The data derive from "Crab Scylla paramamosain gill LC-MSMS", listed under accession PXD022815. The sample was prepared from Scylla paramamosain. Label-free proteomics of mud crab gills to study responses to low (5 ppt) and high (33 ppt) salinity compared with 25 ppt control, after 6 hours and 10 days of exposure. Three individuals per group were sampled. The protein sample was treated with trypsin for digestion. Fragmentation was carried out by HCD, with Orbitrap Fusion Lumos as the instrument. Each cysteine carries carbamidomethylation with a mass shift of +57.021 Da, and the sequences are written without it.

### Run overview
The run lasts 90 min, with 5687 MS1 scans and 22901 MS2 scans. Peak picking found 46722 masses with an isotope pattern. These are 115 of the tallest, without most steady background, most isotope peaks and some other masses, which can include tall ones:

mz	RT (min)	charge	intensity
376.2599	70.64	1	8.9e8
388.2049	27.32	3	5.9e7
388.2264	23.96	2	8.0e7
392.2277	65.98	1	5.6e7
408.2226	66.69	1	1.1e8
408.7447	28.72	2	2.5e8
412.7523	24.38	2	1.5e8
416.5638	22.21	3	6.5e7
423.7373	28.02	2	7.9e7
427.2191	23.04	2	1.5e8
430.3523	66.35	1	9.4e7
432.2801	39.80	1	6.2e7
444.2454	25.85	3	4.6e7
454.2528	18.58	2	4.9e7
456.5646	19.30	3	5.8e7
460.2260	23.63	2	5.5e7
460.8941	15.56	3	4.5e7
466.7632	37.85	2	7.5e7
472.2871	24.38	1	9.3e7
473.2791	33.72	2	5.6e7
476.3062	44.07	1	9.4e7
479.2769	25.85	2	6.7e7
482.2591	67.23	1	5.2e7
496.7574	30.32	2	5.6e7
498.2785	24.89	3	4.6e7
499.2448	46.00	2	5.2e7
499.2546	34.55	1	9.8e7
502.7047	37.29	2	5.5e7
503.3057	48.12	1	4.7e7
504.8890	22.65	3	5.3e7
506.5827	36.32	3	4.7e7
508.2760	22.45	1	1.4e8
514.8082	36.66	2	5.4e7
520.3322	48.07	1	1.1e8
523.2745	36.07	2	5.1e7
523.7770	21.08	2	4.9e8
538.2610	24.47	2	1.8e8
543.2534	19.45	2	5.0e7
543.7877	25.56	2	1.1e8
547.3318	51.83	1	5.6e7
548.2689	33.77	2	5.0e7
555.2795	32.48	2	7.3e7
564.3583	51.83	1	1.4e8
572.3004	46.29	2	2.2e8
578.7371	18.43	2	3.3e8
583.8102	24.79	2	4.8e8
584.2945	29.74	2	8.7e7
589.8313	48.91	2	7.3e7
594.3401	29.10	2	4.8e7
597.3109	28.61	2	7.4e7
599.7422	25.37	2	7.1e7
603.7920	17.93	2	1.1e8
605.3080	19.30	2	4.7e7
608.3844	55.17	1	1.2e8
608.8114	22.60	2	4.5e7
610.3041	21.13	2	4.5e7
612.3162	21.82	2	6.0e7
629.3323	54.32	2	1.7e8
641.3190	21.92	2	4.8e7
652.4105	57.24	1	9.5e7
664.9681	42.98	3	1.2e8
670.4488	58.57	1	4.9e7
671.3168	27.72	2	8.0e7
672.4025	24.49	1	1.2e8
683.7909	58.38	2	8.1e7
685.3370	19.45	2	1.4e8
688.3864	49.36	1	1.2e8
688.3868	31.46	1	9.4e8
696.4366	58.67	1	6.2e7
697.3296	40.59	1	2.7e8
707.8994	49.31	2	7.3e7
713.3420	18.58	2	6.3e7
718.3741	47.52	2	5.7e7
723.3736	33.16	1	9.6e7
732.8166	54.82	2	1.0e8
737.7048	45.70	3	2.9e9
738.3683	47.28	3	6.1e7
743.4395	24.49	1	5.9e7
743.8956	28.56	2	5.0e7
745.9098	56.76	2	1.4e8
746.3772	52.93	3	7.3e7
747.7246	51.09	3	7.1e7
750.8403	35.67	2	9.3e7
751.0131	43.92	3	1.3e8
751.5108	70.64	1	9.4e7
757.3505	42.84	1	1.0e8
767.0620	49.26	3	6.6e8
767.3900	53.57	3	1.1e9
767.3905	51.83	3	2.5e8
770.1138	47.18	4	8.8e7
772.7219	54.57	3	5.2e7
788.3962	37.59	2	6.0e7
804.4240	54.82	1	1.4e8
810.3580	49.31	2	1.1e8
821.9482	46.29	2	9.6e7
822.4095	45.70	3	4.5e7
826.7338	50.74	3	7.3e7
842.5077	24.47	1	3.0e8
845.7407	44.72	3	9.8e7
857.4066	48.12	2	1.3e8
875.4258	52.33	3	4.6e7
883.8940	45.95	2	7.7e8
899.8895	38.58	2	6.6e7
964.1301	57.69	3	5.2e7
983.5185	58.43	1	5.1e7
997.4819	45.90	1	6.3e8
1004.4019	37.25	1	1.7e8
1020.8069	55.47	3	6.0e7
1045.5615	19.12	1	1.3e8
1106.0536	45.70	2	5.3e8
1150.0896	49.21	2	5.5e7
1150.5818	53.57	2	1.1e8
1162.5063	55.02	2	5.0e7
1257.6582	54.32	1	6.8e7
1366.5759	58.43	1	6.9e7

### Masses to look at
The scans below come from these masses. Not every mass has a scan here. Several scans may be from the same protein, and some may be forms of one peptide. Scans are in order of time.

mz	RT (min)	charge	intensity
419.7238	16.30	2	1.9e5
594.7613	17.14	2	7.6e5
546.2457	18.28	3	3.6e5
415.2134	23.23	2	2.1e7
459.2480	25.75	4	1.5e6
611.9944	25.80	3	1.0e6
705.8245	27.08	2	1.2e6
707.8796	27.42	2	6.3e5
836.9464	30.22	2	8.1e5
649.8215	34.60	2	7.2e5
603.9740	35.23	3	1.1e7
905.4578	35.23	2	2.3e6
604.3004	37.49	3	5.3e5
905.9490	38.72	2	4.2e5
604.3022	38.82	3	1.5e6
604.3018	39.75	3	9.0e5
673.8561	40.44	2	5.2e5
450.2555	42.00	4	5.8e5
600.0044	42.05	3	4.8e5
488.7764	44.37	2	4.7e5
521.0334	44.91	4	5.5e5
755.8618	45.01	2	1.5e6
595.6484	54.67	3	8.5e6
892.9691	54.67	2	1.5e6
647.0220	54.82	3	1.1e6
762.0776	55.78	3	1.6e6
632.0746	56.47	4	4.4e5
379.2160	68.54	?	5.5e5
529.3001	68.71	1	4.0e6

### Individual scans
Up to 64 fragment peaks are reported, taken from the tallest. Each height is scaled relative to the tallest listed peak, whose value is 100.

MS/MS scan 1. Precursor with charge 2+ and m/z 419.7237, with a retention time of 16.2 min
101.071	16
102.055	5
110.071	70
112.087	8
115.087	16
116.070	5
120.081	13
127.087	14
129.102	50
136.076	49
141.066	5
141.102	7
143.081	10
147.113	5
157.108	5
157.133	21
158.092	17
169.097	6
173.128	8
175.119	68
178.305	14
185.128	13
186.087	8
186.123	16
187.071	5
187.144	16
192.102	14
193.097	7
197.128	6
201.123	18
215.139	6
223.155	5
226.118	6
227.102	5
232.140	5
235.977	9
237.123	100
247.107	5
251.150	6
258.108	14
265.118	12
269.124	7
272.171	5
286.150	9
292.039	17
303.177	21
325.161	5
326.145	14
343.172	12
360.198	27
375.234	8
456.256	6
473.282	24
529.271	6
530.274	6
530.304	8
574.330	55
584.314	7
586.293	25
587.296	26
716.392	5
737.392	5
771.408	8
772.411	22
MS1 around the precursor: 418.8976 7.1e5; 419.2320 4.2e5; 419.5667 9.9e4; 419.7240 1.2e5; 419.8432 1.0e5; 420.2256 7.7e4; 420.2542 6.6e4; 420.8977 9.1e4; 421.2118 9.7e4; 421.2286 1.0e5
Annotated peaks:
175.119 → y1 +R
303.177 → y2 +Q
360.198 → y3 +G
473.282 → y4 +L
574.330 → y5 +T
737.392 → y6 +Y
265.118 → b2 +TY
157.108 → y1-18
158.092 → y1-17
286.150 → y2-17
343.172 → y3-17
456.256 → y4-17
247.107 → b2-18
237.123 → a2
186.087 → int. GQ
187.144 → int. TL-28
197.128 → int. TL-18
215.139 → int. TL
101.071 → immonium Q
112.087 → immonium R-17
136.076 → immonium Y
Leading candidate: TYTLGQR
ID confidence: high, 99%
Source protein: Chitin-binding type-4 domain-containing protein (O3P69_002488, A0AAW0UNA1)

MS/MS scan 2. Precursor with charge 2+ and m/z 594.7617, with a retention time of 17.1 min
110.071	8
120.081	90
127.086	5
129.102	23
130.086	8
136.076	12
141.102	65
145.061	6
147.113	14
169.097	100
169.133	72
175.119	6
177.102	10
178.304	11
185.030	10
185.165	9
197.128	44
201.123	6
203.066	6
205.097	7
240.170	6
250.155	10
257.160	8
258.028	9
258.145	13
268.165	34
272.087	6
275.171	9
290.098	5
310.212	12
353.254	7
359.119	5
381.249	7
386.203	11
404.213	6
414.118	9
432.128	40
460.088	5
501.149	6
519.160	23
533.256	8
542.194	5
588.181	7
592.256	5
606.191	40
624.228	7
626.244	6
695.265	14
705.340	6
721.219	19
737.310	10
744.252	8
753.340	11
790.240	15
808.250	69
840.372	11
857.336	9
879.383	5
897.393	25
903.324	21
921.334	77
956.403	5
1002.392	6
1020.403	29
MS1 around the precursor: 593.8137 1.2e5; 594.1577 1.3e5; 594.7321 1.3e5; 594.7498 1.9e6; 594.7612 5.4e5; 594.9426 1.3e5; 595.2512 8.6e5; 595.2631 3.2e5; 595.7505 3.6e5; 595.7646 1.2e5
Annotated peaks:
147.113 → y1 +K
275.171 → y2 +Q
404.213 → y3 +E
533.256 → y4 +E
753.340 → y6 +GY
840.372 → y7 +S
897.393 → y8 +G
145.061 → b2 +SG
129.102 → y1-18
130.086 → y1-17
257.160 → y2-18
258.145 → y2-17
386.203 → y3-18
879.383 → y8-18
120.081 → immonium F
136.076 → immonium Y
Leading candidate: SGFGSGYEEQK
ID confidence: high, 99%
Source protein: Chitin-binding type-4 domain-containing protein (O3P69_002488, A0AAW0UNA1)

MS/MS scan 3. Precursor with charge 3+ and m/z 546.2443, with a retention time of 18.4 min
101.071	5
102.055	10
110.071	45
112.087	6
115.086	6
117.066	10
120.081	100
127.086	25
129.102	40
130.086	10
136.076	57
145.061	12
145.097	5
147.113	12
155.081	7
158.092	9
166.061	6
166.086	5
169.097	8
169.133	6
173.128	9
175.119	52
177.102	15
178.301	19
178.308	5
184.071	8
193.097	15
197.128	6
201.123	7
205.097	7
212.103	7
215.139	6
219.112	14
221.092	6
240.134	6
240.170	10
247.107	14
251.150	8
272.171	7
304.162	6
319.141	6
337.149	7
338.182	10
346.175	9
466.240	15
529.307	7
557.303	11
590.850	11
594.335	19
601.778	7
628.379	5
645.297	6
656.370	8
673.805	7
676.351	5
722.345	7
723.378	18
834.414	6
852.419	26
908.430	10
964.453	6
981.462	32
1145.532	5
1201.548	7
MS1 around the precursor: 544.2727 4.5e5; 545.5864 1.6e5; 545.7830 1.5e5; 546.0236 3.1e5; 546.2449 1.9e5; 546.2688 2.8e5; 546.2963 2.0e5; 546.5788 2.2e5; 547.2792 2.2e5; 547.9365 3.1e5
Relative to scan 2, the neutral mass is about 448.20 Da heavier. Recurring here: that scan's b2. Shifted by that mass: scan 2's y2 to 723.378 (y5 here), y3 to 852.419 (y6 here), y4 to 981.462 (y7 here), y6 to 1201.548 (y9 here).
Annotated peaks:
175.119 → y1 +R
338.182 → y2 +Y
466.240 → y3 +Q
594.335 → y4 +K
723.378 → y5 +Q(+0.98)
852.419 → y6 +E
981.462 → y7 +E
1201.548 → y9 +GY
145.061 → b2 +SG
158.092 → y1-17
834.414 → y6-18
117.066 → a2
177.102 → int. GF-28
193.097 → int. GY-28
205.097 → int. GF
221.092 → int. GY
101.071 → immonium Q
102.055 → immonium E
112.087 → immonium R-17
120.081 → immonium F
136.076 → immonium Y
Leading candidate: SGFGSGYEEQ(+0.98)KQYR
ID confidence: high, 99%
Source protein: Chitin-binding type-4 domain-containing protein (O3P69_002488, A0AAW0UNA1)

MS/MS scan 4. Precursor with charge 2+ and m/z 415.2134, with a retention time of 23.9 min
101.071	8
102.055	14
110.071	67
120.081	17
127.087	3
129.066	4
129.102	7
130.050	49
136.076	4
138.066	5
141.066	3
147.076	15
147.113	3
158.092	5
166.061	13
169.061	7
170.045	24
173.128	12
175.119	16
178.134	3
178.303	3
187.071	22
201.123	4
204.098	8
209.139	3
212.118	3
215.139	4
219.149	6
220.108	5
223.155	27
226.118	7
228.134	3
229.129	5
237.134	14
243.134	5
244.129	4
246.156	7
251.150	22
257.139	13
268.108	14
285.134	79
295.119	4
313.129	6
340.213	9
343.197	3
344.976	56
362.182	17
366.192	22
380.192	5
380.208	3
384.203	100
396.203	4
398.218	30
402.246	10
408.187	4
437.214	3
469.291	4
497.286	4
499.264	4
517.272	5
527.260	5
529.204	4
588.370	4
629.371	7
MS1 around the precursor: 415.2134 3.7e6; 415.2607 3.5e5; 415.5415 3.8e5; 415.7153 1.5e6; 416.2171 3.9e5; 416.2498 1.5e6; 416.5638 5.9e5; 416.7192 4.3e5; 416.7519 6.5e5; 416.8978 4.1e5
Annotated peaks:
147.076 → y1 +Q
204.098 → y2 +G
384.203 → b3 +VFH
497.286 → b4 +I
129.066 → y1-18
130.050 → y1-17
187.071 → y2-17
229.129 → b2-18
366.192 → b3-18
219.149 → a2
469.291 → a4
362.182 → int. HIE-18
380.192 → int. HIE
398.218 → int. FHI
437.214 → int. HIEG
527.260 → int. FHIE
101.071 → immonium Q
102.055 → immonium E
110.071 → immonium H
120.081 → immonium F
Leading candidate: VFHIEGQ
ID confidence: medium, 75%
Source protein: Hemocyanin subunit 1 (A0A0U1ZVT9), if the peptide is right

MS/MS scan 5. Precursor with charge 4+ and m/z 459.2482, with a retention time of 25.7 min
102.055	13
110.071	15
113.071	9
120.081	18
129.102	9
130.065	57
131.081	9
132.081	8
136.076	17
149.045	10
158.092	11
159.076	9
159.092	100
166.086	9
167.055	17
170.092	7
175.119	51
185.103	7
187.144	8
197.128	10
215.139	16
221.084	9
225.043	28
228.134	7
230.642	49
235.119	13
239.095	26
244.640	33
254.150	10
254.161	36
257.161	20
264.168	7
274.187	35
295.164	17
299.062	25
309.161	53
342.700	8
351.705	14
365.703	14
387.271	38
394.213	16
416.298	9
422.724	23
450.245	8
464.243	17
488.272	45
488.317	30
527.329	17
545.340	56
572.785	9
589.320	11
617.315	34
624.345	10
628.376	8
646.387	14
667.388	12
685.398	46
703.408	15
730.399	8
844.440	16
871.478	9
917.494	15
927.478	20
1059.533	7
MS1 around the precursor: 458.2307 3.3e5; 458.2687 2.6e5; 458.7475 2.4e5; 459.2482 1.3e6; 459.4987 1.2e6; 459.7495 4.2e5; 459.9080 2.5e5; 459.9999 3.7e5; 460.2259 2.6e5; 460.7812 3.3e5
Annotated peaks:
175.119 → y1 +R
274.187 → y2 +V
387.271 → y3 +I
488.317 → y4 +T
545.340 → y5 +G
646.387 → y6 +T
703.408 → y7 +G
254.161 → b2 +PR
488.272 → b4 +PH
244.640 → b4(2+)
617.315 → b5 +E
309.161 → b5(2+)
730.399 → b6 +L
365.703 → b6(2+)
394.213 → b7(2+) +G
844.440 → b8 +G
422.724 → b8(2+)
158.092 → y1-17
257.161 → y2-17
527.329 → y5-18
264.168 → y5-18(2+)
628.376 → y6-18
685.398 → y7-18
871.478 → y8-18
927.478 → b9-18
464.243 → b9-18(2+)
589.320 → a5
917.494 → prec(2+)
131.081 → int. GT-28
159.076 → int. GT
187.144 → int. TI-28
197.128 → int. TI-18
215.139 → int. TI
228.134 → int. LGG
235.119 → int. PH
102.055 → immonium E
110.071 → immonium H
159.092 → immonium W
Leading candidate: PRPHELGGTWGTGTIVR
ID confidence: high, 99%
Source protein: Chitin-binding type-4 domain-containing protein (O3P69_002488, A0AAW0UNA1)

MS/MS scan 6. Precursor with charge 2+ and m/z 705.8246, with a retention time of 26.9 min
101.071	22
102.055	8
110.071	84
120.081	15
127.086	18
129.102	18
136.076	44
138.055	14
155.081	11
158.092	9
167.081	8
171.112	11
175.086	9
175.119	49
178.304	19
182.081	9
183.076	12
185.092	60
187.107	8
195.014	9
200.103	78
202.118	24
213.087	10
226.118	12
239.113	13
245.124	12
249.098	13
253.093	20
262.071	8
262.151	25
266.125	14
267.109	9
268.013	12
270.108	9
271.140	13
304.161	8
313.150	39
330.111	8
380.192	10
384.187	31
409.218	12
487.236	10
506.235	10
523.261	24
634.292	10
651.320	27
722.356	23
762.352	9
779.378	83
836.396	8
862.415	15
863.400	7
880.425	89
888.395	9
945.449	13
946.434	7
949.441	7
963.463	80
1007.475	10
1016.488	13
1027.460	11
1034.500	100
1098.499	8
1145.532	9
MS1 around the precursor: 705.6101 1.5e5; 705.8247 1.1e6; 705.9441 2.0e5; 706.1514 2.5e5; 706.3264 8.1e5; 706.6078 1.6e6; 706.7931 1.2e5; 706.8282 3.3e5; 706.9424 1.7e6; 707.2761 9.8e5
Annotated peaks:
175.119 → y1 +R
262.151 → y2 +S
409.218 → y3 +F
523.261 → y4 +N
651.320 → y5 +Q
722.356 → y6 +A
779.378 → y7 +G
880.425 → y8 +T
1027.460 → y9 +M(+15.99)
1098.499 → y10 +A
185.092 → b2 +(+42.01)-AA
313.150 → b3 +Q
384.187 → b4 +A
158.092 → y1-17
245.124 → y2-17
506.235 → y4-17
634.292 → y5-17
762.352 → y7-17
862.415 → y8-18
863.400 → y8-17
963.463 → y9-64
1034.500 → y10-64
167.081 → b2-18
200.103 → int. AQ
271.140 → int. AQA
101.071 → immonium Q
120.081 → immonium F
Leading candidate: (+42.01)-AAQAM(+15.99)TGAQNFSR
ID confidence: high, 99%
Source protein: Oxaloacetate tautomerase FAHD1, mitochondrial (O3P69_014703, A0AAW0U285)

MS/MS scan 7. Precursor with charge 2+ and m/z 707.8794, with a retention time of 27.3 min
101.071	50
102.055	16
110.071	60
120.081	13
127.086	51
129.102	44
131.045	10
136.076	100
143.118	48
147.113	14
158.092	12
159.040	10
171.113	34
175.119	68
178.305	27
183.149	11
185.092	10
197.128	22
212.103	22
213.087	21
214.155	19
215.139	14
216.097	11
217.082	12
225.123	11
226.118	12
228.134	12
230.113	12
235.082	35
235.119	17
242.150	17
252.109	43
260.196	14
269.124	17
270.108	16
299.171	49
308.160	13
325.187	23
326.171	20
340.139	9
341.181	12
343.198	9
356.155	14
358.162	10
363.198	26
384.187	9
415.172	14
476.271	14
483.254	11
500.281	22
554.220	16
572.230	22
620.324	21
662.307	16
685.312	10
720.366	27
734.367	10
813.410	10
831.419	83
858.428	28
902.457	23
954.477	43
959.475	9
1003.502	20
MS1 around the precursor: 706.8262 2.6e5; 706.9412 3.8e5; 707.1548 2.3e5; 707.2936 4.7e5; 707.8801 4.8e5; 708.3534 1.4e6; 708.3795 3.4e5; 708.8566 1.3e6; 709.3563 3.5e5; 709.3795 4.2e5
Annotated peaks:
147.113 → y1 +K
260.196 → y2 +I
476.271 → y4 +SE
620.324 → y6 +GS
734.367 → y7 +N
831.419 → y8 +P
902.457 → y9 +A
1003.502 → y10 +T
171.113 → b2 +AV
299.171 → b3 +Q
129.102 → y1-18
813.410 → y8-18
143.118 → a2
269.124 → int. PNG
325.187 → int. QLT-18
343.198 → int. QLT
356.155 → int. PNGS
384.187 → int. TAPN
572.230 → int. PNGSSE
101.071 → immonium Q
102.055 → immonium E
Leading candidate: AVQLTAPNGSSEIK
ID confidence: high, 99%
Source protein: Chitin-binding type-4 domain-containing protein (O3P69_002488, A0AAW0UNA1)

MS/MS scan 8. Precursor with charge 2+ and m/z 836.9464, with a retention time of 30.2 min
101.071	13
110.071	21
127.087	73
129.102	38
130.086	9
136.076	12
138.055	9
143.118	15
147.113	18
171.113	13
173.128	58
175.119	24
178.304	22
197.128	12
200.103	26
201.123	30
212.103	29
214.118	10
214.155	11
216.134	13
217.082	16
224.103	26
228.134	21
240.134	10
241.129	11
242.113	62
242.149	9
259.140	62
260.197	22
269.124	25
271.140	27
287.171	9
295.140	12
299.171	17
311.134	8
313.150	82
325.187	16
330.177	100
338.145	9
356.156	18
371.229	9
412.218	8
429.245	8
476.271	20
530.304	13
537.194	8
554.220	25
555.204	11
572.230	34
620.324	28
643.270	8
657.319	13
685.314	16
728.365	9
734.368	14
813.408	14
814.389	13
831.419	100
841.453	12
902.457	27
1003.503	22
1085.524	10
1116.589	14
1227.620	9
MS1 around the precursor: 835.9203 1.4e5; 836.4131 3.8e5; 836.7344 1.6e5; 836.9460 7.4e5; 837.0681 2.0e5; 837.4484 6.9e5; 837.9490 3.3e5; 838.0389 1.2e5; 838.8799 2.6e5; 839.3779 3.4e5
Against scan 7, this peptide measures about 258.13 Da heavier. The peaks in common include scan 7's y1, y2, y4, y6, y7, y8, y9 and y10. Moved by the same mass: that scan's b2 to 429.245 (b4 here).
Annotated peaks:
147.113 → y1 +K
260.197 → y2 +I
476.271 → y4 +SE
620.324 → y6 +GS
734.368 → y7 +N
831.419 → y8 +P
902.457 → y9 +A
1003.503 → y10 +T
1116.589 → y11 +L
259.140 → b2 +SK(+43.01)
330.177 → b3 +A
429.245 → b4 +V
129.102 → y1-18
130.086 → y1-17
371.229 → y3-18
813.408 → y8-18
814.389 → y8-17
1227.620 → y12-17
241.129 → b2-18
242.113 → b2-17
313.150 → b3-17
412.218 → b4-17
143.118 → int. AV-28
171.113 → int. AV
212.103 → int. PN
214.155 → int. QL-28
217.082 → int. SE
228.134 → int. VQ
242.149 → int. QL
269.124 → int. PNG
299.171 → int. AVQ
356.156 → int. PNGS
572.230 → int. PNGSSE
101.071 → immonium Q
Leading candidate: SK(+43.01)AVQLTAPNGSSEIK
ID confidence: fairly high, 90%
Source protein: Chitin-binding type-4 domain-containing protein (O3P69_002488, A0AAW0UNA1)

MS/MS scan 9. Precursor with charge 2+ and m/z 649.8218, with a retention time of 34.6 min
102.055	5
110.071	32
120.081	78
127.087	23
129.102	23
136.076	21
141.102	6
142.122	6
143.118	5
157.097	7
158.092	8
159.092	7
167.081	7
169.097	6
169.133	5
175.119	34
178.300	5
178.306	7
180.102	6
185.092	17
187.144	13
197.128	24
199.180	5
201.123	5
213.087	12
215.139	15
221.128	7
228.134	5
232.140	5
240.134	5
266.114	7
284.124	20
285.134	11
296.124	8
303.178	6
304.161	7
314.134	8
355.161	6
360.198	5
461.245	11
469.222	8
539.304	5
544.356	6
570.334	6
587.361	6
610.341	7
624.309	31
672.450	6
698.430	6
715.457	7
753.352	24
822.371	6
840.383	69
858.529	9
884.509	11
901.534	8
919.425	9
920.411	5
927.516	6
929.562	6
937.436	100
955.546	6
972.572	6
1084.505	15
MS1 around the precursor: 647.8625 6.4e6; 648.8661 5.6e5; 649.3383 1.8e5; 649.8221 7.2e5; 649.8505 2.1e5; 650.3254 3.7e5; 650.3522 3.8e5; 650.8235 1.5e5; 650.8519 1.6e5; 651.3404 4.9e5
Annotated peaks:
175.119 → y1 +R
232.140 → y2 +G
360.198 → y3 +Q
461.245 → y4 +T
624.309 → y5 +Y
753.352 → y6 +E
840.383 → y7 +S
937.436 → y8 +P
469.222 → y8(2+)
1084.505 → y9 +F
215.139 → b2 +LT
158.092 → y1-17
822.371 → y7-18
919.425 → y8-18
920.411 → y8-17
197.128 → b2-18
187.144 → a2
157.097 → int. PS-28
167.081 → int. PS-18
185.092 → int. PS
296.124 → int. PSE-18
314.134 → int. PSE
102.055 → immonium E
120.081 → immonium F
136.076 → immonium Y
Leading candidate: LTFPSEYTQGR
ID confidence: high, 99%
Source protein: Signal peptidase complex subunit 3 (O3P69_018832, A0AAW0SSY1)

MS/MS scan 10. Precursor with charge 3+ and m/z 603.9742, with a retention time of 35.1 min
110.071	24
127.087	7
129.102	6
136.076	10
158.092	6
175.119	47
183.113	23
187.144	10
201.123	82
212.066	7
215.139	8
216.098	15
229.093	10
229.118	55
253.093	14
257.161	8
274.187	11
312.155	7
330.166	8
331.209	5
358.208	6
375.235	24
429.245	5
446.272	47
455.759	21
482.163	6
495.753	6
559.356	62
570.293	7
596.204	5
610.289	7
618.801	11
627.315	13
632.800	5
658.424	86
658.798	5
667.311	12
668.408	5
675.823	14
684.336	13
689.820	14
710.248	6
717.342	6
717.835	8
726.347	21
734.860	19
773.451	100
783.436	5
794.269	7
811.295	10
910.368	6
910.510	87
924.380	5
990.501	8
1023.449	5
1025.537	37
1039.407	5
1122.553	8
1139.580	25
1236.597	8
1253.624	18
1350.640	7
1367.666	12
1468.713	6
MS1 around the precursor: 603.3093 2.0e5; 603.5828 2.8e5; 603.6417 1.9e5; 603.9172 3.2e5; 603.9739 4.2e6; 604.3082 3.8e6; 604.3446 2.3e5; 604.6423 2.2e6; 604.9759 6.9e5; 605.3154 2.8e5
Annotated peaks:
175.119 → y1 +R
274.187 → y2 +V
375.235 → y3 +T
446.272 → y4 +A
559.356 → y5 +L
658.424 → y6 +V
773.451 → y7 +D
910.510 → y8 +H
455.759 → y8(2+)
1025.537 → y9 +D
1139.580 → y10 +N
570.293 → y10(2+)
1253.624 → y11 +N
627.315 → y11(2+)
1367.666 → y12 +N
684.336 → y12(2+)
1468.713 → y13 +T
734.860 → y13(2+)
229.118 → b2 +ID
158.092 → y1-17
257.161 → y2-17
358.208 → y3-17
429.245 → y4-17
1122.553 → y10-17
1236.597 → y11-17
618.801 → y11-17(2+)
1350.640 → y12-17
675.823 → y12-17(2+)
726.347 → y13-17(2+)
201.123 → a2
187.144 → int. IT-28
215.139 → int. IT
216.098 → int. TN
229.093 → int. NN
253.093 → int. DH
312.155 → int. DIT-18
330.166 → int. DIT
482.163 → int. NDHD
110.071 → immonium H
Leading candidate: IDITNNNDHDVLATVR
ID confidence: high, 99%
Source protein: Hemocyanin subunit 1 (A0A0U1ZVT9)

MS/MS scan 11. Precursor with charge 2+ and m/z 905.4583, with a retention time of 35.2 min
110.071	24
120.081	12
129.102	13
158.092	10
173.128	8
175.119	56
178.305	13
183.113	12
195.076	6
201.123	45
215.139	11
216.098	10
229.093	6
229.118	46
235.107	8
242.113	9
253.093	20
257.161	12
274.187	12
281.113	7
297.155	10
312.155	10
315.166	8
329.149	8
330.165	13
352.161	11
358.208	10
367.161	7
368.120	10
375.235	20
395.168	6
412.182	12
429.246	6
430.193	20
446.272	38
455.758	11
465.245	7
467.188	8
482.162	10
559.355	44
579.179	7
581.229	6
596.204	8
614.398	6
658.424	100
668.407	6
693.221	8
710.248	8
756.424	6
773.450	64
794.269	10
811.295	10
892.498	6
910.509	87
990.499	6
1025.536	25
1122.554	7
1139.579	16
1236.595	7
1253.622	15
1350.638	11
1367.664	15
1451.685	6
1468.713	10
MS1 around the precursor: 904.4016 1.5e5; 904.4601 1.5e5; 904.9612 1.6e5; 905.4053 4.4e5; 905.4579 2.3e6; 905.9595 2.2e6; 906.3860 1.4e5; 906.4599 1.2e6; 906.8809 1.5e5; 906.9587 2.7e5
Same neutral mass as scan 10, at another charge and at about the same time. Recurring here: that scan's y7, y8, y8(2+), y9, y10, y11, y12 and y13.
Annotated peaks:
175.119 → y1 +R
274.187 → y2 +V
375.235 → y3 +T
446.272 → y4 +A
559.355 → y5 +L
658.424 → y6 +V
773.450 → y7 +D
910.509 → y8 +H
455.758 → y8(2+)
1025.536 → y9 +D
1139.579 → y10 +N
1253.622 → y11 +N
1367.664 → y12 +N
1468.713 → y13 +T
229.118 → b2 +ID
158.092 → y1-17
257.161 → y2-17
358.208 → y3-17
429.246 → y4-17
756.424 → y7-17
892.498 → y8-18
1122.554 → y10-17
1236.595 → y11-17
1350.638 → y12-17
1451.685 → y13-17
201.123 → a2
215.139 → int. IT
216.098 → int. TN
229.093 → int. NN
253.093 → int. DH
312.155 → int. DIT-18
330.165 → int. DIT
352.161 → int. HDV
368.120 → int. DHD
465.245 → int. HDVL
467.188 → int. DHDV
482.162 → int. NDHD
110.071 → immonium H
Leading candidate: IDITNNNDHDVLATVR
ID confidence: high, 99%
Source protein: Hemocyanin subunit 1 (A0A0U1ZVT9)

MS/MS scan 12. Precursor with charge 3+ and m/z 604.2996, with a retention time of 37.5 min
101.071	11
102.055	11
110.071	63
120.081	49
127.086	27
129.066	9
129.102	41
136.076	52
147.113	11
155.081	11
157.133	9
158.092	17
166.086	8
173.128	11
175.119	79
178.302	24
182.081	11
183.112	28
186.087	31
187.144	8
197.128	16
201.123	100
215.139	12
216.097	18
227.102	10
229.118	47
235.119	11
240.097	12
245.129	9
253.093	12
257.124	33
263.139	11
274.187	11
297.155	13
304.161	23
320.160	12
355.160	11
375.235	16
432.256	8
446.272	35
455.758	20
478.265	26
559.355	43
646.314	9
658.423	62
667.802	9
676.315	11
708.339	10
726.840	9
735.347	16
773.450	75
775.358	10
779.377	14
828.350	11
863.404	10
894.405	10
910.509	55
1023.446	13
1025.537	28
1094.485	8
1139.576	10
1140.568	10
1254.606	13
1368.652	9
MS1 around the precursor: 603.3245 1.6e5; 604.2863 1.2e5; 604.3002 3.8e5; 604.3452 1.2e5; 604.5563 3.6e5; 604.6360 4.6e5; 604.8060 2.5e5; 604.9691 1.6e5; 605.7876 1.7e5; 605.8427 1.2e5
Compared with scan 11, this peptide measures about 0.97 Da heavier. Recurring here: scan 11's y4, y5, y6, y7, y8, y8(2+), y9 and y10. Shifted by that mass: that scan's y11 to 1254.606, y12 to 1368.652.
Annotated peaks:
175.119 → y1 +R
274.187 → y2 +V
375.235 → y3 +T
446.272 → y4 +A
559.355 → y5 +L
658.423 → y6 +V
773.450 → y7 +D
910.509 → y8 +H
455.758 → y8(2+)
1025.537 → y9 +D
1139.576 → y10 +N
1254.606 → y11 +N(+0.98)
1368.652 → y12 +N
735.347 → y13(2+) +T
229.118 → b2 +ID
158.092 → y1-17
676.315 → y12-17(2+)
726.840 → y13-17(2+)
201.123 → a2
187.144 → int. IT-28
197.128 → int. IT-18
215.139 → int. IT
216.097 → int. TN
253.093 → int. DH
110.071 → immonium H
Leading candidate: IDITNN(+0.98)NDHDVLATVR
ID confidence: low, 55%
Not ruled out: IDITNNN(+0.98)DHDVLATVR (very low, 35%); IDITN(+0.98)NNDHDVLATVR (very low, 5%)
Source protein: Hemocyanin subunit 1 (A0A0U1ZVT9)

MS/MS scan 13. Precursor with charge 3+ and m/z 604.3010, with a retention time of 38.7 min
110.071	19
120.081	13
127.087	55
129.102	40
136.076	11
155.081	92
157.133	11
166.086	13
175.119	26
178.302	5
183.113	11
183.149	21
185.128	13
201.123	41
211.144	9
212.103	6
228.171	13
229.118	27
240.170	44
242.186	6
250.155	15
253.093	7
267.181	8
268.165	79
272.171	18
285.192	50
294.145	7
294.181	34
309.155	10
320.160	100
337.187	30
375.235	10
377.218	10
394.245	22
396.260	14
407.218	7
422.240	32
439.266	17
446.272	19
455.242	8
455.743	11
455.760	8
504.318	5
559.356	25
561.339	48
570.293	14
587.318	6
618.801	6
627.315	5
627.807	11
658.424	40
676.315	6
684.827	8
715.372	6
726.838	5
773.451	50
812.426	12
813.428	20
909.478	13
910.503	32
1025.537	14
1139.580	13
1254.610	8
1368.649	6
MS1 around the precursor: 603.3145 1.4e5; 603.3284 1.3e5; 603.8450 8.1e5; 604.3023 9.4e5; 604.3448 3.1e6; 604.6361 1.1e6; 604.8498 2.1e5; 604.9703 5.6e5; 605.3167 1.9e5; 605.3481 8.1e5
Against scan 11, the neutral mass is about 0.98 Da heavier. Shared peaks include scan 11's y4, y5, y6, y7, y8, y8(2+), y9 and y10. Shifted by that mass: scan 11's y11 to 1254.610, y12 to 1368.649.
Annotated peaks:
175.119 → y1 +R
375.235 → y3 +TV
446.272 → y4 +A
559.356 → y5 +L
658.424 → y6 +V
773.451 → y7 +D
910.503 → y8 +H
455.760 → y8(2+)
1025.537 → y9 +D
1139.580 → y10 +N
570.293 → y10(2+)
1254.610 → y11 +N(+0.98)
627.807 → y11(2+)
1368.649 → y12 +N
684.827 → y12(2+)
229.118 → b2 +ID
618.801 → y11-18(2+)
676.315 → y12-17(2+)
726.838 → y13-17(2+)
201.123 → a2
110.071 → immonium H
Leading candidate: IDITNN(+0.98)NDHDVLATVR
ID confidence: fairly high, 85%
Not ruled out: IDITN(+0.98)NNDHDVLATVR (very low, 15%)
Source protein: Hemocyanin subunit 1 (A0A0U1ZVT9)

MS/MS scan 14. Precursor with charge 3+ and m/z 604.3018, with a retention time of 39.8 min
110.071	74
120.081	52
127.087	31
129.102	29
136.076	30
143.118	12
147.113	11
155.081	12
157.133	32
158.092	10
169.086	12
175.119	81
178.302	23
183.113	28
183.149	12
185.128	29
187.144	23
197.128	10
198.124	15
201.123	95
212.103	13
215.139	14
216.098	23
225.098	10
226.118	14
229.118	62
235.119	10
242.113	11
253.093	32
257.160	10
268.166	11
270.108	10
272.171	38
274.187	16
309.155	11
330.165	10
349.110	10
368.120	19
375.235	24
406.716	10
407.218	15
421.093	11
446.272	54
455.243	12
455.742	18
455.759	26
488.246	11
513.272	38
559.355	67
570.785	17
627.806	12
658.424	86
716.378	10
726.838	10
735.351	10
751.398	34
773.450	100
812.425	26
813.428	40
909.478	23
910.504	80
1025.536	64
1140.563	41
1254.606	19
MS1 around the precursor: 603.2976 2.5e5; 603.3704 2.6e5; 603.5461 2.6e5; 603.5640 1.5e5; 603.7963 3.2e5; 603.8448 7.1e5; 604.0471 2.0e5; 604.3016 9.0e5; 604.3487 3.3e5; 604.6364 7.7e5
Same precursor as scan 13. A modification may sit on another residue here, which would move the fragments between the two sites. Shared peaks include that scan's y5, y6, y7, y8, y8(2+), y9, y11 and y11(2+).
Annotated peaks:
175.119 → y1 +R
274.187 → y2 +V
375.235 → y3 +T
446.272 → y4 +A
559.355 → y5 +L
658.424 → y6 +V
773.450 → y7 +D
910.504 → y8 +H
455.759 → y8(2+)
1025.536 → y9 +D
513.272 → y9(2+)
1140.563 → y10 +N(+0.98)
570.785 → y10(2+)
1254.606 → y11 +N
627.806 → y11(2+)
735.351 → y13(2+) +TN
229.118 → b2 +ID
158.092 → y1-17
257.160 → y2-17
726.838 → y13-17(2+)
201.123 → a2
157.133 → int. LA-28
185.128 → int. LA
187.144 → int. IT-28
197.128 → int. IT-18
215.139 → int. IT
216.098 → int. TN
225.098 → int. DH-28
253.093 → int. DH
330.165 → int. DIT
368.120 → int. N(+0.98)DH
110.071 → immonium H
Leading candidate: IDITNNN(+0.98)DHDVLATVR
ID confidence: high, 99%
Source protein: Hemocyanin subunit 1 (A0A0U1ZVT9)

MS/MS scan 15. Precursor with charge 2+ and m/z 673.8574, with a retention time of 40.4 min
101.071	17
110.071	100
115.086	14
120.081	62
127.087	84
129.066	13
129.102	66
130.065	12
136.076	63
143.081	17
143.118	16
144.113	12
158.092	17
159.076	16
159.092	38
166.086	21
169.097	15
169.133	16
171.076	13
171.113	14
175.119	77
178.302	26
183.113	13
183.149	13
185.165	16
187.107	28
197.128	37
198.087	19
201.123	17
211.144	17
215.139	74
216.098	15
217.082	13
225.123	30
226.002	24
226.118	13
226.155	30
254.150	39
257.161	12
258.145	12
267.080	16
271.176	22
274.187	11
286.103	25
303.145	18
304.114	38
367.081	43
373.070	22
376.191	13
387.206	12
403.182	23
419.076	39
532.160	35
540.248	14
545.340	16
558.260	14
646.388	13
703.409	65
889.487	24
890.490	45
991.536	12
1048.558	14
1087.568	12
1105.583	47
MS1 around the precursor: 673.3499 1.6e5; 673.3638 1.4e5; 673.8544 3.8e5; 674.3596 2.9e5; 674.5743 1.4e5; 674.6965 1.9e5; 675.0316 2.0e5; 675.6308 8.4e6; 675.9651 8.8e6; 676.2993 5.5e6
Relative to scan 5, the neutral mass is about 487.26 Da lighter. The peaks in common include that scan's y1, y2, y5, y6 and y7.
Annotated peaks:
175.119 → y1 +R
274.187 → y2 +V
545.340 → y5 +GTI
646.388 → y6 +T
703.409 → y7 +G
889.487 → y8 +W
158.092 → y1-17
257.161 → y2-17
225.123 → b2-18
215.139 → a2
198.087 → int. GGT-18
216.098 → int. GGT
159.092 → immonium W
Leading candidate: ELGGTWGTGTIVR
ID confidence: high, 99%
Source protein: Chitin-binding type-4 domain-containing protein (O3P69_002488, A0AAW0UNA1)

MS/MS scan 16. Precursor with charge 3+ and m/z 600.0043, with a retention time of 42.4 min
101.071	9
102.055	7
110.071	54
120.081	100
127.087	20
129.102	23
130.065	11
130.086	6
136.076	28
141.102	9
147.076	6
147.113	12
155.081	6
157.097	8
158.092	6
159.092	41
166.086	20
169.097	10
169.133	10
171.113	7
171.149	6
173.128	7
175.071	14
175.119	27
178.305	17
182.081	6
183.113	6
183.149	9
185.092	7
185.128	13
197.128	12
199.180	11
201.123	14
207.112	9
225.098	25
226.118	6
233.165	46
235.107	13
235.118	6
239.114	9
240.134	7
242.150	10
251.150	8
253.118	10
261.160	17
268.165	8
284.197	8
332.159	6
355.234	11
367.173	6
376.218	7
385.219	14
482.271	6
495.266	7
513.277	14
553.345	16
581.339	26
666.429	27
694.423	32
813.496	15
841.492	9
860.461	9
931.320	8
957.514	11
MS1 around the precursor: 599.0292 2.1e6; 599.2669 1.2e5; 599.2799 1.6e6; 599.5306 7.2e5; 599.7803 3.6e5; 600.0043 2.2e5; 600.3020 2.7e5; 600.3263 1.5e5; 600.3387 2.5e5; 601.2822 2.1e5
Annotated peaks:
147.113 → y1 +K
376.218 → y3 +TQ
513.277 → y4 +H
860.461 → y7 +SFI
957.514 → y8 +P
385.219 → b3 +IRD
482.271 → b4 +P
581.339 → b5 +V
694.423 → b6 +L
841.492 → b7 +F
129.102 → y1-18
130.086 → y1-17
495.266 → y4-18
127.087 → b2-17(2+)
553.345 → a5
666.429 → a6
813.496 → a7
332.159 → int. FPS
367.173 → int. HTQ
101.071 → immonium Q
110.071 → immonium H
120.081 → immonium F
Leading candidate: IRDPVLFPSFIHTQK
ID confidence: high, 99%
Source protein: Catalase (O3P69_008712, D0EVW7)

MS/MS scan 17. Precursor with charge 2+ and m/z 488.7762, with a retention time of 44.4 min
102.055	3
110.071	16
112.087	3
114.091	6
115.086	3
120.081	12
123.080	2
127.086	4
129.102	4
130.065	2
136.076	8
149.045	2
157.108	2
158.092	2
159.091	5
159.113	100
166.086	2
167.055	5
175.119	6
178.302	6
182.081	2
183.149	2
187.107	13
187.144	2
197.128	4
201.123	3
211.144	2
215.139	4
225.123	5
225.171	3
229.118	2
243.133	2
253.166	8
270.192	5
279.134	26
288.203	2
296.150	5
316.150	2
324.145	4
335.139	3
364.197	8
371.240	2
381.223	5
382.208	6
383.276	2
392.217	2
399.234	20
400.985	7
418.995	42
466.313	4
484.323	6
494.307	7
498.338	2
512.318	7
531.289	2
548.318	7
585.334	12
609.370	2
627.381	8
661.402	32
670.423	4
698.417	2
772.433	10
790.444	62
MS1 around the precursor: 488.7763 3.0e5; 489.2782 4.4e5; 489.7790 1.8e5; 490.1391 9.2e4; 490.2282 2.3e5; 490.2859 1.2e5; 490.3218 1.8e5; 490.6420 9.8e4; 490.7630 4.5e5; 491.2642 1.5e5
Annotated peaks:
182.081 → y1 +Y
279.134 → y2 +P
392.217 → y3 +L
548.318 → y4 +R
661.402 → y5 +L
790.444 → y6 +E
187.107 → b2 +SV
316.150 → b3 +E
585.334 → b5 +LR
698.417 → b6 +L
531.289 → y4-17
772.433 → y6-18
159.113 → a2
670.423 → a6
183.149 → int. LP-28
201.123 → int. VE-28
211.144 → int. LP
215.139 → int. EL-28
225.123 → int. EL-18
229.118 → int. VE
243.133 → int. EL
270.192 → int. LR
381.223 → int. ELR-18
383.276 → int. LRL
399.234 → int. ELR
512.318 → int. ELRL
102.055 → immonium E
112.087 → immonium R-17
136.076 → immonium Y
Leading candidate: SVELRLPY
ID confidence: high, 99%
Source protein: Chitin-binding type-4 domain-containing protein (O3P69_002488, A0AAW0UNA1)

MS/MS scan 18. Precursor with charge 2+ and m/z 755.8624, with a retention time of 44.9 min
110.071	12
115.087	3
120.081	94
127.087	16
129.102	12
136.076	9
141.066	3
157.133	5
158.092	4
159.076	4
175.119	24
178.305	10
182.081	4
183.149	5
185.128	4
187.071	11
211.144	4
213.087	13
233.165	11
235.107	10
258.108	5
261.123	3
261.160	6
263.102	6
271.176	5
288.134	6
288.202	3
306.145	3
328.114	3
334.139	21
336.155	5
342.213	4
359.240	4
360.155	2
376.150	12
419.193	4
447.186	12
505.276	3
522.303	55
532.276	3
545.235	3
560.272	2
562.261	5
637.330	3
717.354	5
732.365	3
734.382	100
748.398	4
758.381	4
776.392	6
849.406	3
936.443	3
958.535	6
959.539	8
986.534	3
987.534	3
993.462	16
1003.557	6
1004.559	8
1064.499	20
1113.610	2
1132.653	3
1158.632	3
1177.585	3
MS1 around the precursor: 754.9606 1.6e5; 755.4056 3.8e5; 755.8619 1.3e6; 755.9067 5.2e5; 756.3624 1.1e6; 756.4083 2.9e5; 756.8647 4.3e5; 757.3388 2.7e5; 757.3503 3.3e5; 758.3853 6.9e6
Annotated peaks:
175.119 → y1 +R
288.202 → y2 +I
359.240 → y3 +A
522.303 → y4 +Y
637.330 → y5 +D
734.382 → y6 +P
849.406 → y7 +D
936.443 → y8 +S
993.462 → y9 +G
1064.499 → y10 +A
1177.585 → y11 +L
187.071 → b2 +AD
334.139 → b3 +F
158.092 → y1-17
271.176 → y2-17
342.213 → y3-17
505.276 → y4-17
717.354 → y6-17
159.076 → a2
306.145 → a3
157.133 → int. LA-28
185.128 → int. LA
213.087 → int. DP
233.165 → int. FL-28
235.107 → int. YA
261.160 → int. FL
263.102 → int. DF
328.114 → int. DPD
376.150 → int. PDY
447.186 → int. PDYA
560.272 → int. PDYAI
120.081 → immonium F
136.076 → immonium Y
Leading candidate: ADFLAGSDPDYAIR
ID confidence: high, 99%
Source protein: Catalase (O3P69_008712, D0EVW7)

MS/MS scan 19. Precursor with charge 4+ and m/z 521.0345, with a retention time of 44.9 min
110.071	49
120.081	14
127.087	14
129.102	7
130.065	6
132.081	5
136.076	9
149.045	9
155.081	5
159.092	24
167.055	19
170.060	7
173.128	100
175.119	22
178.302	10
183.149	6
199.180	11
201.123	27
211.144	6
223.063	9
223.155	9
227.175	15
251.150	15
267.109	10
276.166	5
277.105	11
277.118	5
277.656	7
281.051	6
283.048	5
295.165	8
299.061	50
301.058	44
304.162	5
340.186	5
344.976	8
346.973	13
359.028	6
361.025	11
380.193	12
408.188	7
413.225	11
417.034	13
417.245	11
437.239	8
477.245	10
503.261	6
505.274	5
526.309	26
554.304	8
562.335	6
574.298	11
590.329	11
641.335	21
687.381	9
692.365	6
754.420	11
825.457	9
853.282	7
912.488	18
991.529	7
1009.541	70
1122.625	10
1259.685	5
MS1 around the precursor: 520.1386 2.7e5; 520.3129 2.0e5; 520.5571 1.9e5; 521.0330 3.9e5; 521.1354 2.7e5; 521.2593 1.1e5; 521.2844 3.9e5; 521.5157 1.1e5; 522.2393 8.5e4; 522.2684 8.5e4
Annotated peaks:
175.119 → y1 +R
276.166 → y2 +T
413.225 → y3 +H
526.309 → y4 +L
641.335 → y5 +D
754.420 → y6 +L
825.457 → y7 +A
912.488 → y8 +S
1009.541 → y9 +P
505.274 → y9(2+)
1122.625 → y10 +L
1259.685 → y11 +H
201.123 → b2 +SL
991.529 → y9-18
173.128 → a2
127.087 → int. GP-28
155.081 → int. GP
183.149 → int. PL-28
211.144 → int. PL
223.155 → int. HL-28
251.150 → int. HL
267.109 → int. EH
340.186 → int. PLE
380.193 → int. LEH
437.239 → int. PPLE
477.245 → int. PLEH
574.298 → int. PPLEH
590.329 → int. PLEHL
687.381 → int. PPLEHL
110.071 → immonium H
Leading candidate: SLAGGPPLEHLPSALDLHTR
ID confidence: high, 99%
Source protein: Chitin-binding type-4 domain-containing protein (O3P69_002488, A0AAW0UNA1)

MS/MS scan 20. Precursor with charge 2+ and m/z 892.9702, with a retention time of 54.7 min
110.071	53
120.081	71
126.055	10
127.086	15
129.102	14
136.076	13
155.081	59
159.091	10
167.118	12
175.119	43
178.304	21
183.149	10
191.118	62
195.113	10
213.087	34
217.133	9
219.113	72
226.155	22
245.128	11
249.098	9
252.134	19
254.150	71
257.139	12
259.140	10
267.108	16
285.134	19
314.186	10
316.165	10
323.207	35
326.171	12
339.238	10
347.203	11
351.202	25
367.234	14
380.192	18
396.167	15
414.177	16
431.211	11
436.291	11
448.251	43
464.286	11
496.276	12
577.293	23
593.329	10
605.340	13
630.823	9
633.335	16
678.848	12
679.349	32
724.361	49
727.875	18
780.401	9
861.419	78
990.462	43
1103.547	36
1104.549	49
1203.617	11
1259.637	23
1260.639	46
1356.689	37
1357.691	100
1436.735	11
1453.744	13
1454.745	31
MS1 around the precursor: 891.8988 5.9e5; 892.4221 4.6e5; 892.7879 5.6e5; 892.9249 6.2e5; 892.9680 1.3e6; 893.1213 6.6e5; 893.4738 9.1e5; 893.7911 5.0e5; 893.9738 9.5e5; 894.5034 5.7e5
Annotated peaks:
175.119 → y1 +R
347.203 → y3 +AT
448.251 → y4 +T
577.293 → y5 +E
724.361 → y6 +F
861.419 → y7 +H
990.462 → y8 +E
1103.547 → y9 +L
1259.637 → y11 +GV
1356.689 → y12 +P
678.848 → y12(2+)
1453.744 → y13 +P
219.113 → b2 +FA
259.140 → y2-17
314.186 → b3-18
191.118 → a2
127.086 → int. PG-28
155.081 → int. PG
167.118 → int. PP-28
195.113 → int. PP
249.098 → int. EH-18
252.134 → int. PPG
254.150 → int. PGV
257.139 → int. HF-28
267.108 → int. EH
285.134 → int. HF
351.202 → int. PPGV
367.234 → int. PGVL
380.192 → int. LEH
396.167 → int. EHF-18
414.177 → int. EHF
464.286 → int. PPGVL
496.276 → int. PGVLE
593.329 → int. PPGVLE
633.335 → int. PGVLEH
110.071 → immonium H
120.081 → immonium F
1104.549 → y9 iso1
Leading candidate: FALPPGVLEHFETATR
ID confidence: high, 99%
Source protein: Hemocyanin subunit 1 (A0A0U1ZVT9)

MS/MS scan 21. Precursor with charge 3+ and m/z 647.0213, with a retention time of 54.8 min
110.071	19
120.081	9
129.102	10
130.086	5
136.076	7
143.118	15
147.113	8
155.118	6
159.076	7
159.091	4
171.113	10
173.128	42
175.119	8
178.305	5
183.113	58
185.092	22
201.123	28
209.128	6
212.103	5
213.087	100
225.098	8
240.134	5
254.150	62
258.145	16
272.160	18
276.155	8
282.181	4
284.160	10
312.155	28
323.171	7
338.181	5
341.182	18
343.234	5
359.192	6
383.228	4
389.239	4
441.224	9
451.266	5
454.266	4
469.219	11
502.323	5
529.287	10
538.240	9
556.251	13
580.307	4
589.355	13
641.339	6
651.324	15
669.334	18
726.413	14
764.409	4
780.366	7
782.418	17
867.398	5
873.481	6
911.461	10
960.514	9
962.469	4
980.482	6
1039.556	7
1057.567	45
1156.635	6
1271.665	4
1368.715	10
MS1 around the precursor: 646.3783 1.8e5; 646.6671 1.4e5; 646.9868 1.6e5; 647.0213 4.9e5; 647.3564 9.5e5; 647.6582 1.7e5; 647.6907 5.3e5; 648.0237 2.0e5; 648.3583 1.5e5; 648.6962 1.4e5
Annotated peaks:
147.113 → y1 +K
276.155 → y2 +E
389.239 → y3 +I
502.323 → y4 +L
589.355 → y5 +S
726.413 → y6 +H
873.481 → y7 +F
960.514 → y8 +S
1057.567 → y9 +P
529.287 → y9(2+)
1156.635 → y10 +V
1271.665 → y11 +D
1368.715 → y12 +P
201.123 → b2 +LS
272.160 → b3 +A
129.102 → y1-18
130.086 → y1-17
258.145 → y2-18
1039.556 → y9-18
183.113 → b2-18
254.150 → b3-18
454.266 → b5-18
173.128 → a2
143.118 → int. AV-28
159.076 → int. SA
171.113 → int. AV
185.092 → int. PS
213.087 → int. PD
225.098 → int. HS
284.160 → int. VPS
312.155 → int. VPD
338.181 → int. HSL
359.192 → int. SAVT
451.266 → int. HSLI
469.219 → int. PSFH
556.251 → int. PSFHS
669.334 → int. PSFHSL
110.071 → immonium H
120.081 → immonium F
Leading candidate: LSAVTVPDVPSFHSLIEK
ID confidence: high, 99%
Source protein: Hemocyanin subunit 1 (A0A0U1ZVT9)

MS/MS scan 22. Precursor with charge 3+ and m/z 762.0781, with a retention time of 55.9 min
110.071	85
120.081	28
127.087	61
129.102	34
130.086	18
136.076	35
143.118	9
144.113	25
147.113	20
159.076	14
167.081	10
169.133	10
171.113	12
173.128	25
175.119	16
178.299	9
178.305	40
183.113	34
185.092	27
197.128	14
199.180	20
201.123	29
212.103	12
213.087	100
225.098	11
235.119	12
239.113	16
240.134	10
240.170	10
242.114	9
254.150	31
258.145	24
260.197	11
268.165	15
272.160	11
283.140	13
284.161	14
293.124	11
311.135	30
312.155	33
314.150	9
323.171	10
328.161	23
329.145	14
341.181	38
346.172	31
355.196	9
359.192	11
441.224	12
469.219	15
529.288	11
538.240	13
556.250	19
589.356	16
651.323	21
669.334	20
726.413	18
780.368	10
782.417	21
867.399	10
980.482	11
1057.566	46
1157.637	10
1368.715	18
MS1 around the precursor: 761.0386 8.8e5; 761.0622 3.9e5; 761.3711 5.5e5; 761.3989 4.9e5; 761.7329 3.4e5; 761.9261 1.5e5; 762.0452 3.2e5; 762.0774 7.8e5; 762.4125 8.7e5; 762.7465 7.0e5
Annotated peaks:
147.113 → y1 +K
589.356 → y5
726.413 → y6 +H
1057.566 → y9 +PSF
529.288 → y9(2+)
1368.715 → y12 +PDV
346.172 → b3 +SSK(+43.01)
129.102 → y1-18
130.086 → y1-17
258.145 → y2-18
355.196 → y6-17(2+)
328.161 → b3-18
329.145 → b3-17
254.150 → int. LSA-18
272.160 → int. LSA
284.161 → int. VPS
312.155 → int. VPD
359.192 → int. SAVT
469.219 → int. PSFH
556.250 → int. PSFHS
669.334 → int. PSFHSL
110.071 → immonium H
120.081 → immonium F
Leading candidate: SSK(+43.01)LSAVTVPDVPSFHSLIEK
ID confidence: low, 40%
Source protein: Hemocyanin subunit 1 (A0A0U1ZVT9), if the peptide is right

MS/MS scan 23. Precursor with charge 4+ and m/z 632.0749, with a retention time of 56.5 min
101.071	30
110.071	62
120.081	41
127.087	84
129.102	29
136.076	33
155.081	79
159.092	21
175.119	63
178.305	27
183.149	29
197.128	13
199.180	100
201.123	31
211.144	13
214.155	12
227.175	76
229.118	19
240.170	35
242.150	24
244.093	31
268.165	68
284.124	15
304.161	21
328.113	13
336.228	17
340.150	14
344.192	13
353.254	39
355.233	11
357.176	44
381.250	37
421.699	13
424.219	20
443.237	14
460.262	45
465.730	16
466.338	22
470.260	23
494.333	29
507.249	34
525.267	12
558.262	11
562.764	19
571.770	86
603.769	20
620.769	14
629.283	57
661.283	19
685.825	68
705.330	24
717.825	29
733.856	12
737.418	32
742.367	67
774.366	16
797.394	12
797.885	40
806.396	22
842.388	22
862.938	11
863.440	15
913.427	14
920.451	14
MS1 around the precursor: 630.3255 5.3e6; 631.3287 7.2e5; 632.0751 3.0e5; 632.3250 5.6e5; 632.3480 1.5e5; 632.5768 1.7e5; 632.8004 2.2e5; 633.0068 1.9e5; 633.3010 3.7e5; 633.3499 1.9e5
Annotated peaks:
175.119 → y1 +R
304.161 → y2 +E
460.262 → y3 +R
465.730 → y7(2+)
603.769 → y9(2+) +EM(+15.99)
661.283 → y10(2+) +D
717.825 → y11(2+) +L
774.366 → y12(2+) +L
155.081 → b2 +GP
268.165 → b3 +I
381.250 → b4 +L
494.333 → b5 +L
737.418 → b7 +QD
443.237 → y3-17
558.262 → y4-17
705.330 → y5-17
842.388 → y6-17
421.699 → y6-17(2+)
913.427 → y7-17
571.770 → y9-64(2+)
629.283 → y10-64(2+)
685.825 → y11-64(2+)
742.367 → y12-64(2+)
127.087 → a2
240.170 → a3
353.254 → a4
466.338 → a5
355.233 → int. LLQ
357.176 → int. LQD
470.260 → int. LLQD
101.071 → immonium Q
110.071 → immonium H
120.081 → immonium F
Leading candidate: GPILLQDIQLLDEM(+15.99)AHFDRER
ID confidence: high, 99%
Source protein: Catalase (O3P69_008712, D0EVW7)

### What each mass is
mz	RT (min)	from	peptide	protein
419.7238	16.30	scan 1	TYTLGQR	Chitin-binding type-4 domain-containing protein (A0AAW0UNA1)
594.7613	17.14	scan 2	SGFGSGYEEQK	Chitin-binding type-4 domain-containing protein (A0AAW0UNA1)
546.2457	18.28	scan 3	SGFGSGYEEQ(+0.98)KQYR	Chitin-binding type-4 domain-containing protein (A0AAW0UNA1)
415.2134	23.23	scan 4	VFHIEGQ (uncertain)	Hemocyanin subunit 1 (A0A0U1ZVT9), if the peptide is right
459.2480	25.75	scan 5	PRPHELGGTWGTGTIVR	Chitin-binding type-4 domain-containing protein (A0AAW0UNA1)
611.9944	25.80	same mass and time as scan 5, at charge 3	PRPHELGGTWGTGTIVR	Chitin-binding type-4 domain-containing protein (A0AAW0UNA1)
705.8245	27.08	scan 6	(+42.01)-AAQAM(+15.99)TGAQNFSR	Oxaloacetate tautomerase FAHD1, mitochondrial (A0AAW0U285)
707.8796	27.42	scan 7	AVQLTAPNGSSEIK	Chitin-binding type-4 domain-containing protein (A0AAW0UNA1)
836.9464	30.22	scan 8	SK(+43.01)AVQLTAPNGSSEIK	Chitin-binding type-4 domain-containing protein (A0AAW0UNA1)
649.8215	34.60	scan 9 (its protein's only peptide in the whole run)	LTFPSEYTQGR	Signal peptidase complex subunit 3 (A0AAW0SSY1) (rests on one peptide)
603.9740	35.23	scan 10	IDITNNNDHDVLATVR	Hemocyanin subunit 1 (A0A0U1ZVT9)
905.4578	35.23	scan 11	IDITNNNDHDVLATVR	Hemocyanin subunit 1 (A0A0U1ZVT9)
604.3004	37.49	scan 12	IDITNN(+0.98)NDHDVLATVR (site uncertain)	Hemocyanin subunit 1 (A0A0U1ZVT9)
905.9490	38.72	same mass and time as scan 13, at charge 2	IDITNN(+0.98)NDHDVLATVR (site uncertain)	Hemocyanin subunit 1 (A0A0U1ZVT9)
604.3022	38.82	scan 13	IDITNN(+0.98)NDHDVLATVR (site uncertain)	Hemocyanin subunit 1 (A0A0U1ZVT9)
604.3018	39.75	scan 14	IDITNNN(+0.98)DHDVLATVR	Hemocyanin subunit 1 (A0A0U1ZVT9)
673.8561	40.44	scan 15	ELGGTWGTGTIVR	Chitin-binding type-4 domain-containing protein (A0AAW0UNA1)
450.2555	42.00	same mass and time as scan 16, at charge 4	IRDPVLFPSFIHTQK	Catalase (D0EVW7)
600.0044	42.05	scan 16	IRDPVLFPSFIHTQK	Catalase (D0EVW7)
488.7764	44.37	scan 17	SVELRLPY	Chitin-binding type-4 domain-containing protein (A0AAW0UNA1)
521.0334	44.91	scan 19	SLAGGPPLEHLPSALDLHTR	Chitin-binding type-4 domain-containing protein (A0AAW0UNA1)
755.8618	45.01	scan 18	ADFLAGSDPDYAIR	Catalase (D0EVW7)
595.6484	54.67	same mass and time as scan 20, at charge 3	FALPPGVLEHFETATR	Hemocyanin subunit 1 (A0A0U1ZVT9)
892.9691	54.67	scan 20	FALPPGVLEHFETATR	Hemocyanin subunit 1 (A0A0U1ZVT9)
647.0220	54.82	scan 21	LSAVTVPDVPSFHSLIEK	Hemocyanin subunit 1 (A0A0U1ZVT9)
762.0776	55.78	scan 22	SSK(+43.01)LSAVTVPDVPSFHSLIEK (only a guess)	Hemocyanin subunit 1 (A0A0U1ZVT9), if the peptide is right
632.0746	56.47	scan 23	GPILLQDIQLLDEM(+15.99)AHFDRER	Catalase (D0EVW7)
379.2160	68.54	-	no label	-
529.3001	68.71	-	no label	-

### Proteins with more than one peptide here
- Scans 1, 2, 3, 5, 7, 8, 15, 17 and 19: 9 peptides of Chitin-binding type-4 domain-containing protein (O3P69_002488, A0AAW0UNA1). These scans cover residues 71-94, 140-163 and 203-236 of its 239 residues.
- Scans 10, 11, 12, 13, 14, 20 and 21: 3 peptides of Hemocyanin subunit 1 (A0A0U1ZVT9). These scans cover residues 384-399, 487-502 and 548-565 of its 676 residues. Scans 4 and 22 may belong here too.
- Scans 16, 18 and 23: 3 peptides of Catalase (O3P69_008712, D0EVW7). These scans cover residues 44-64, 151-165 and 246-259 of its 517 residues.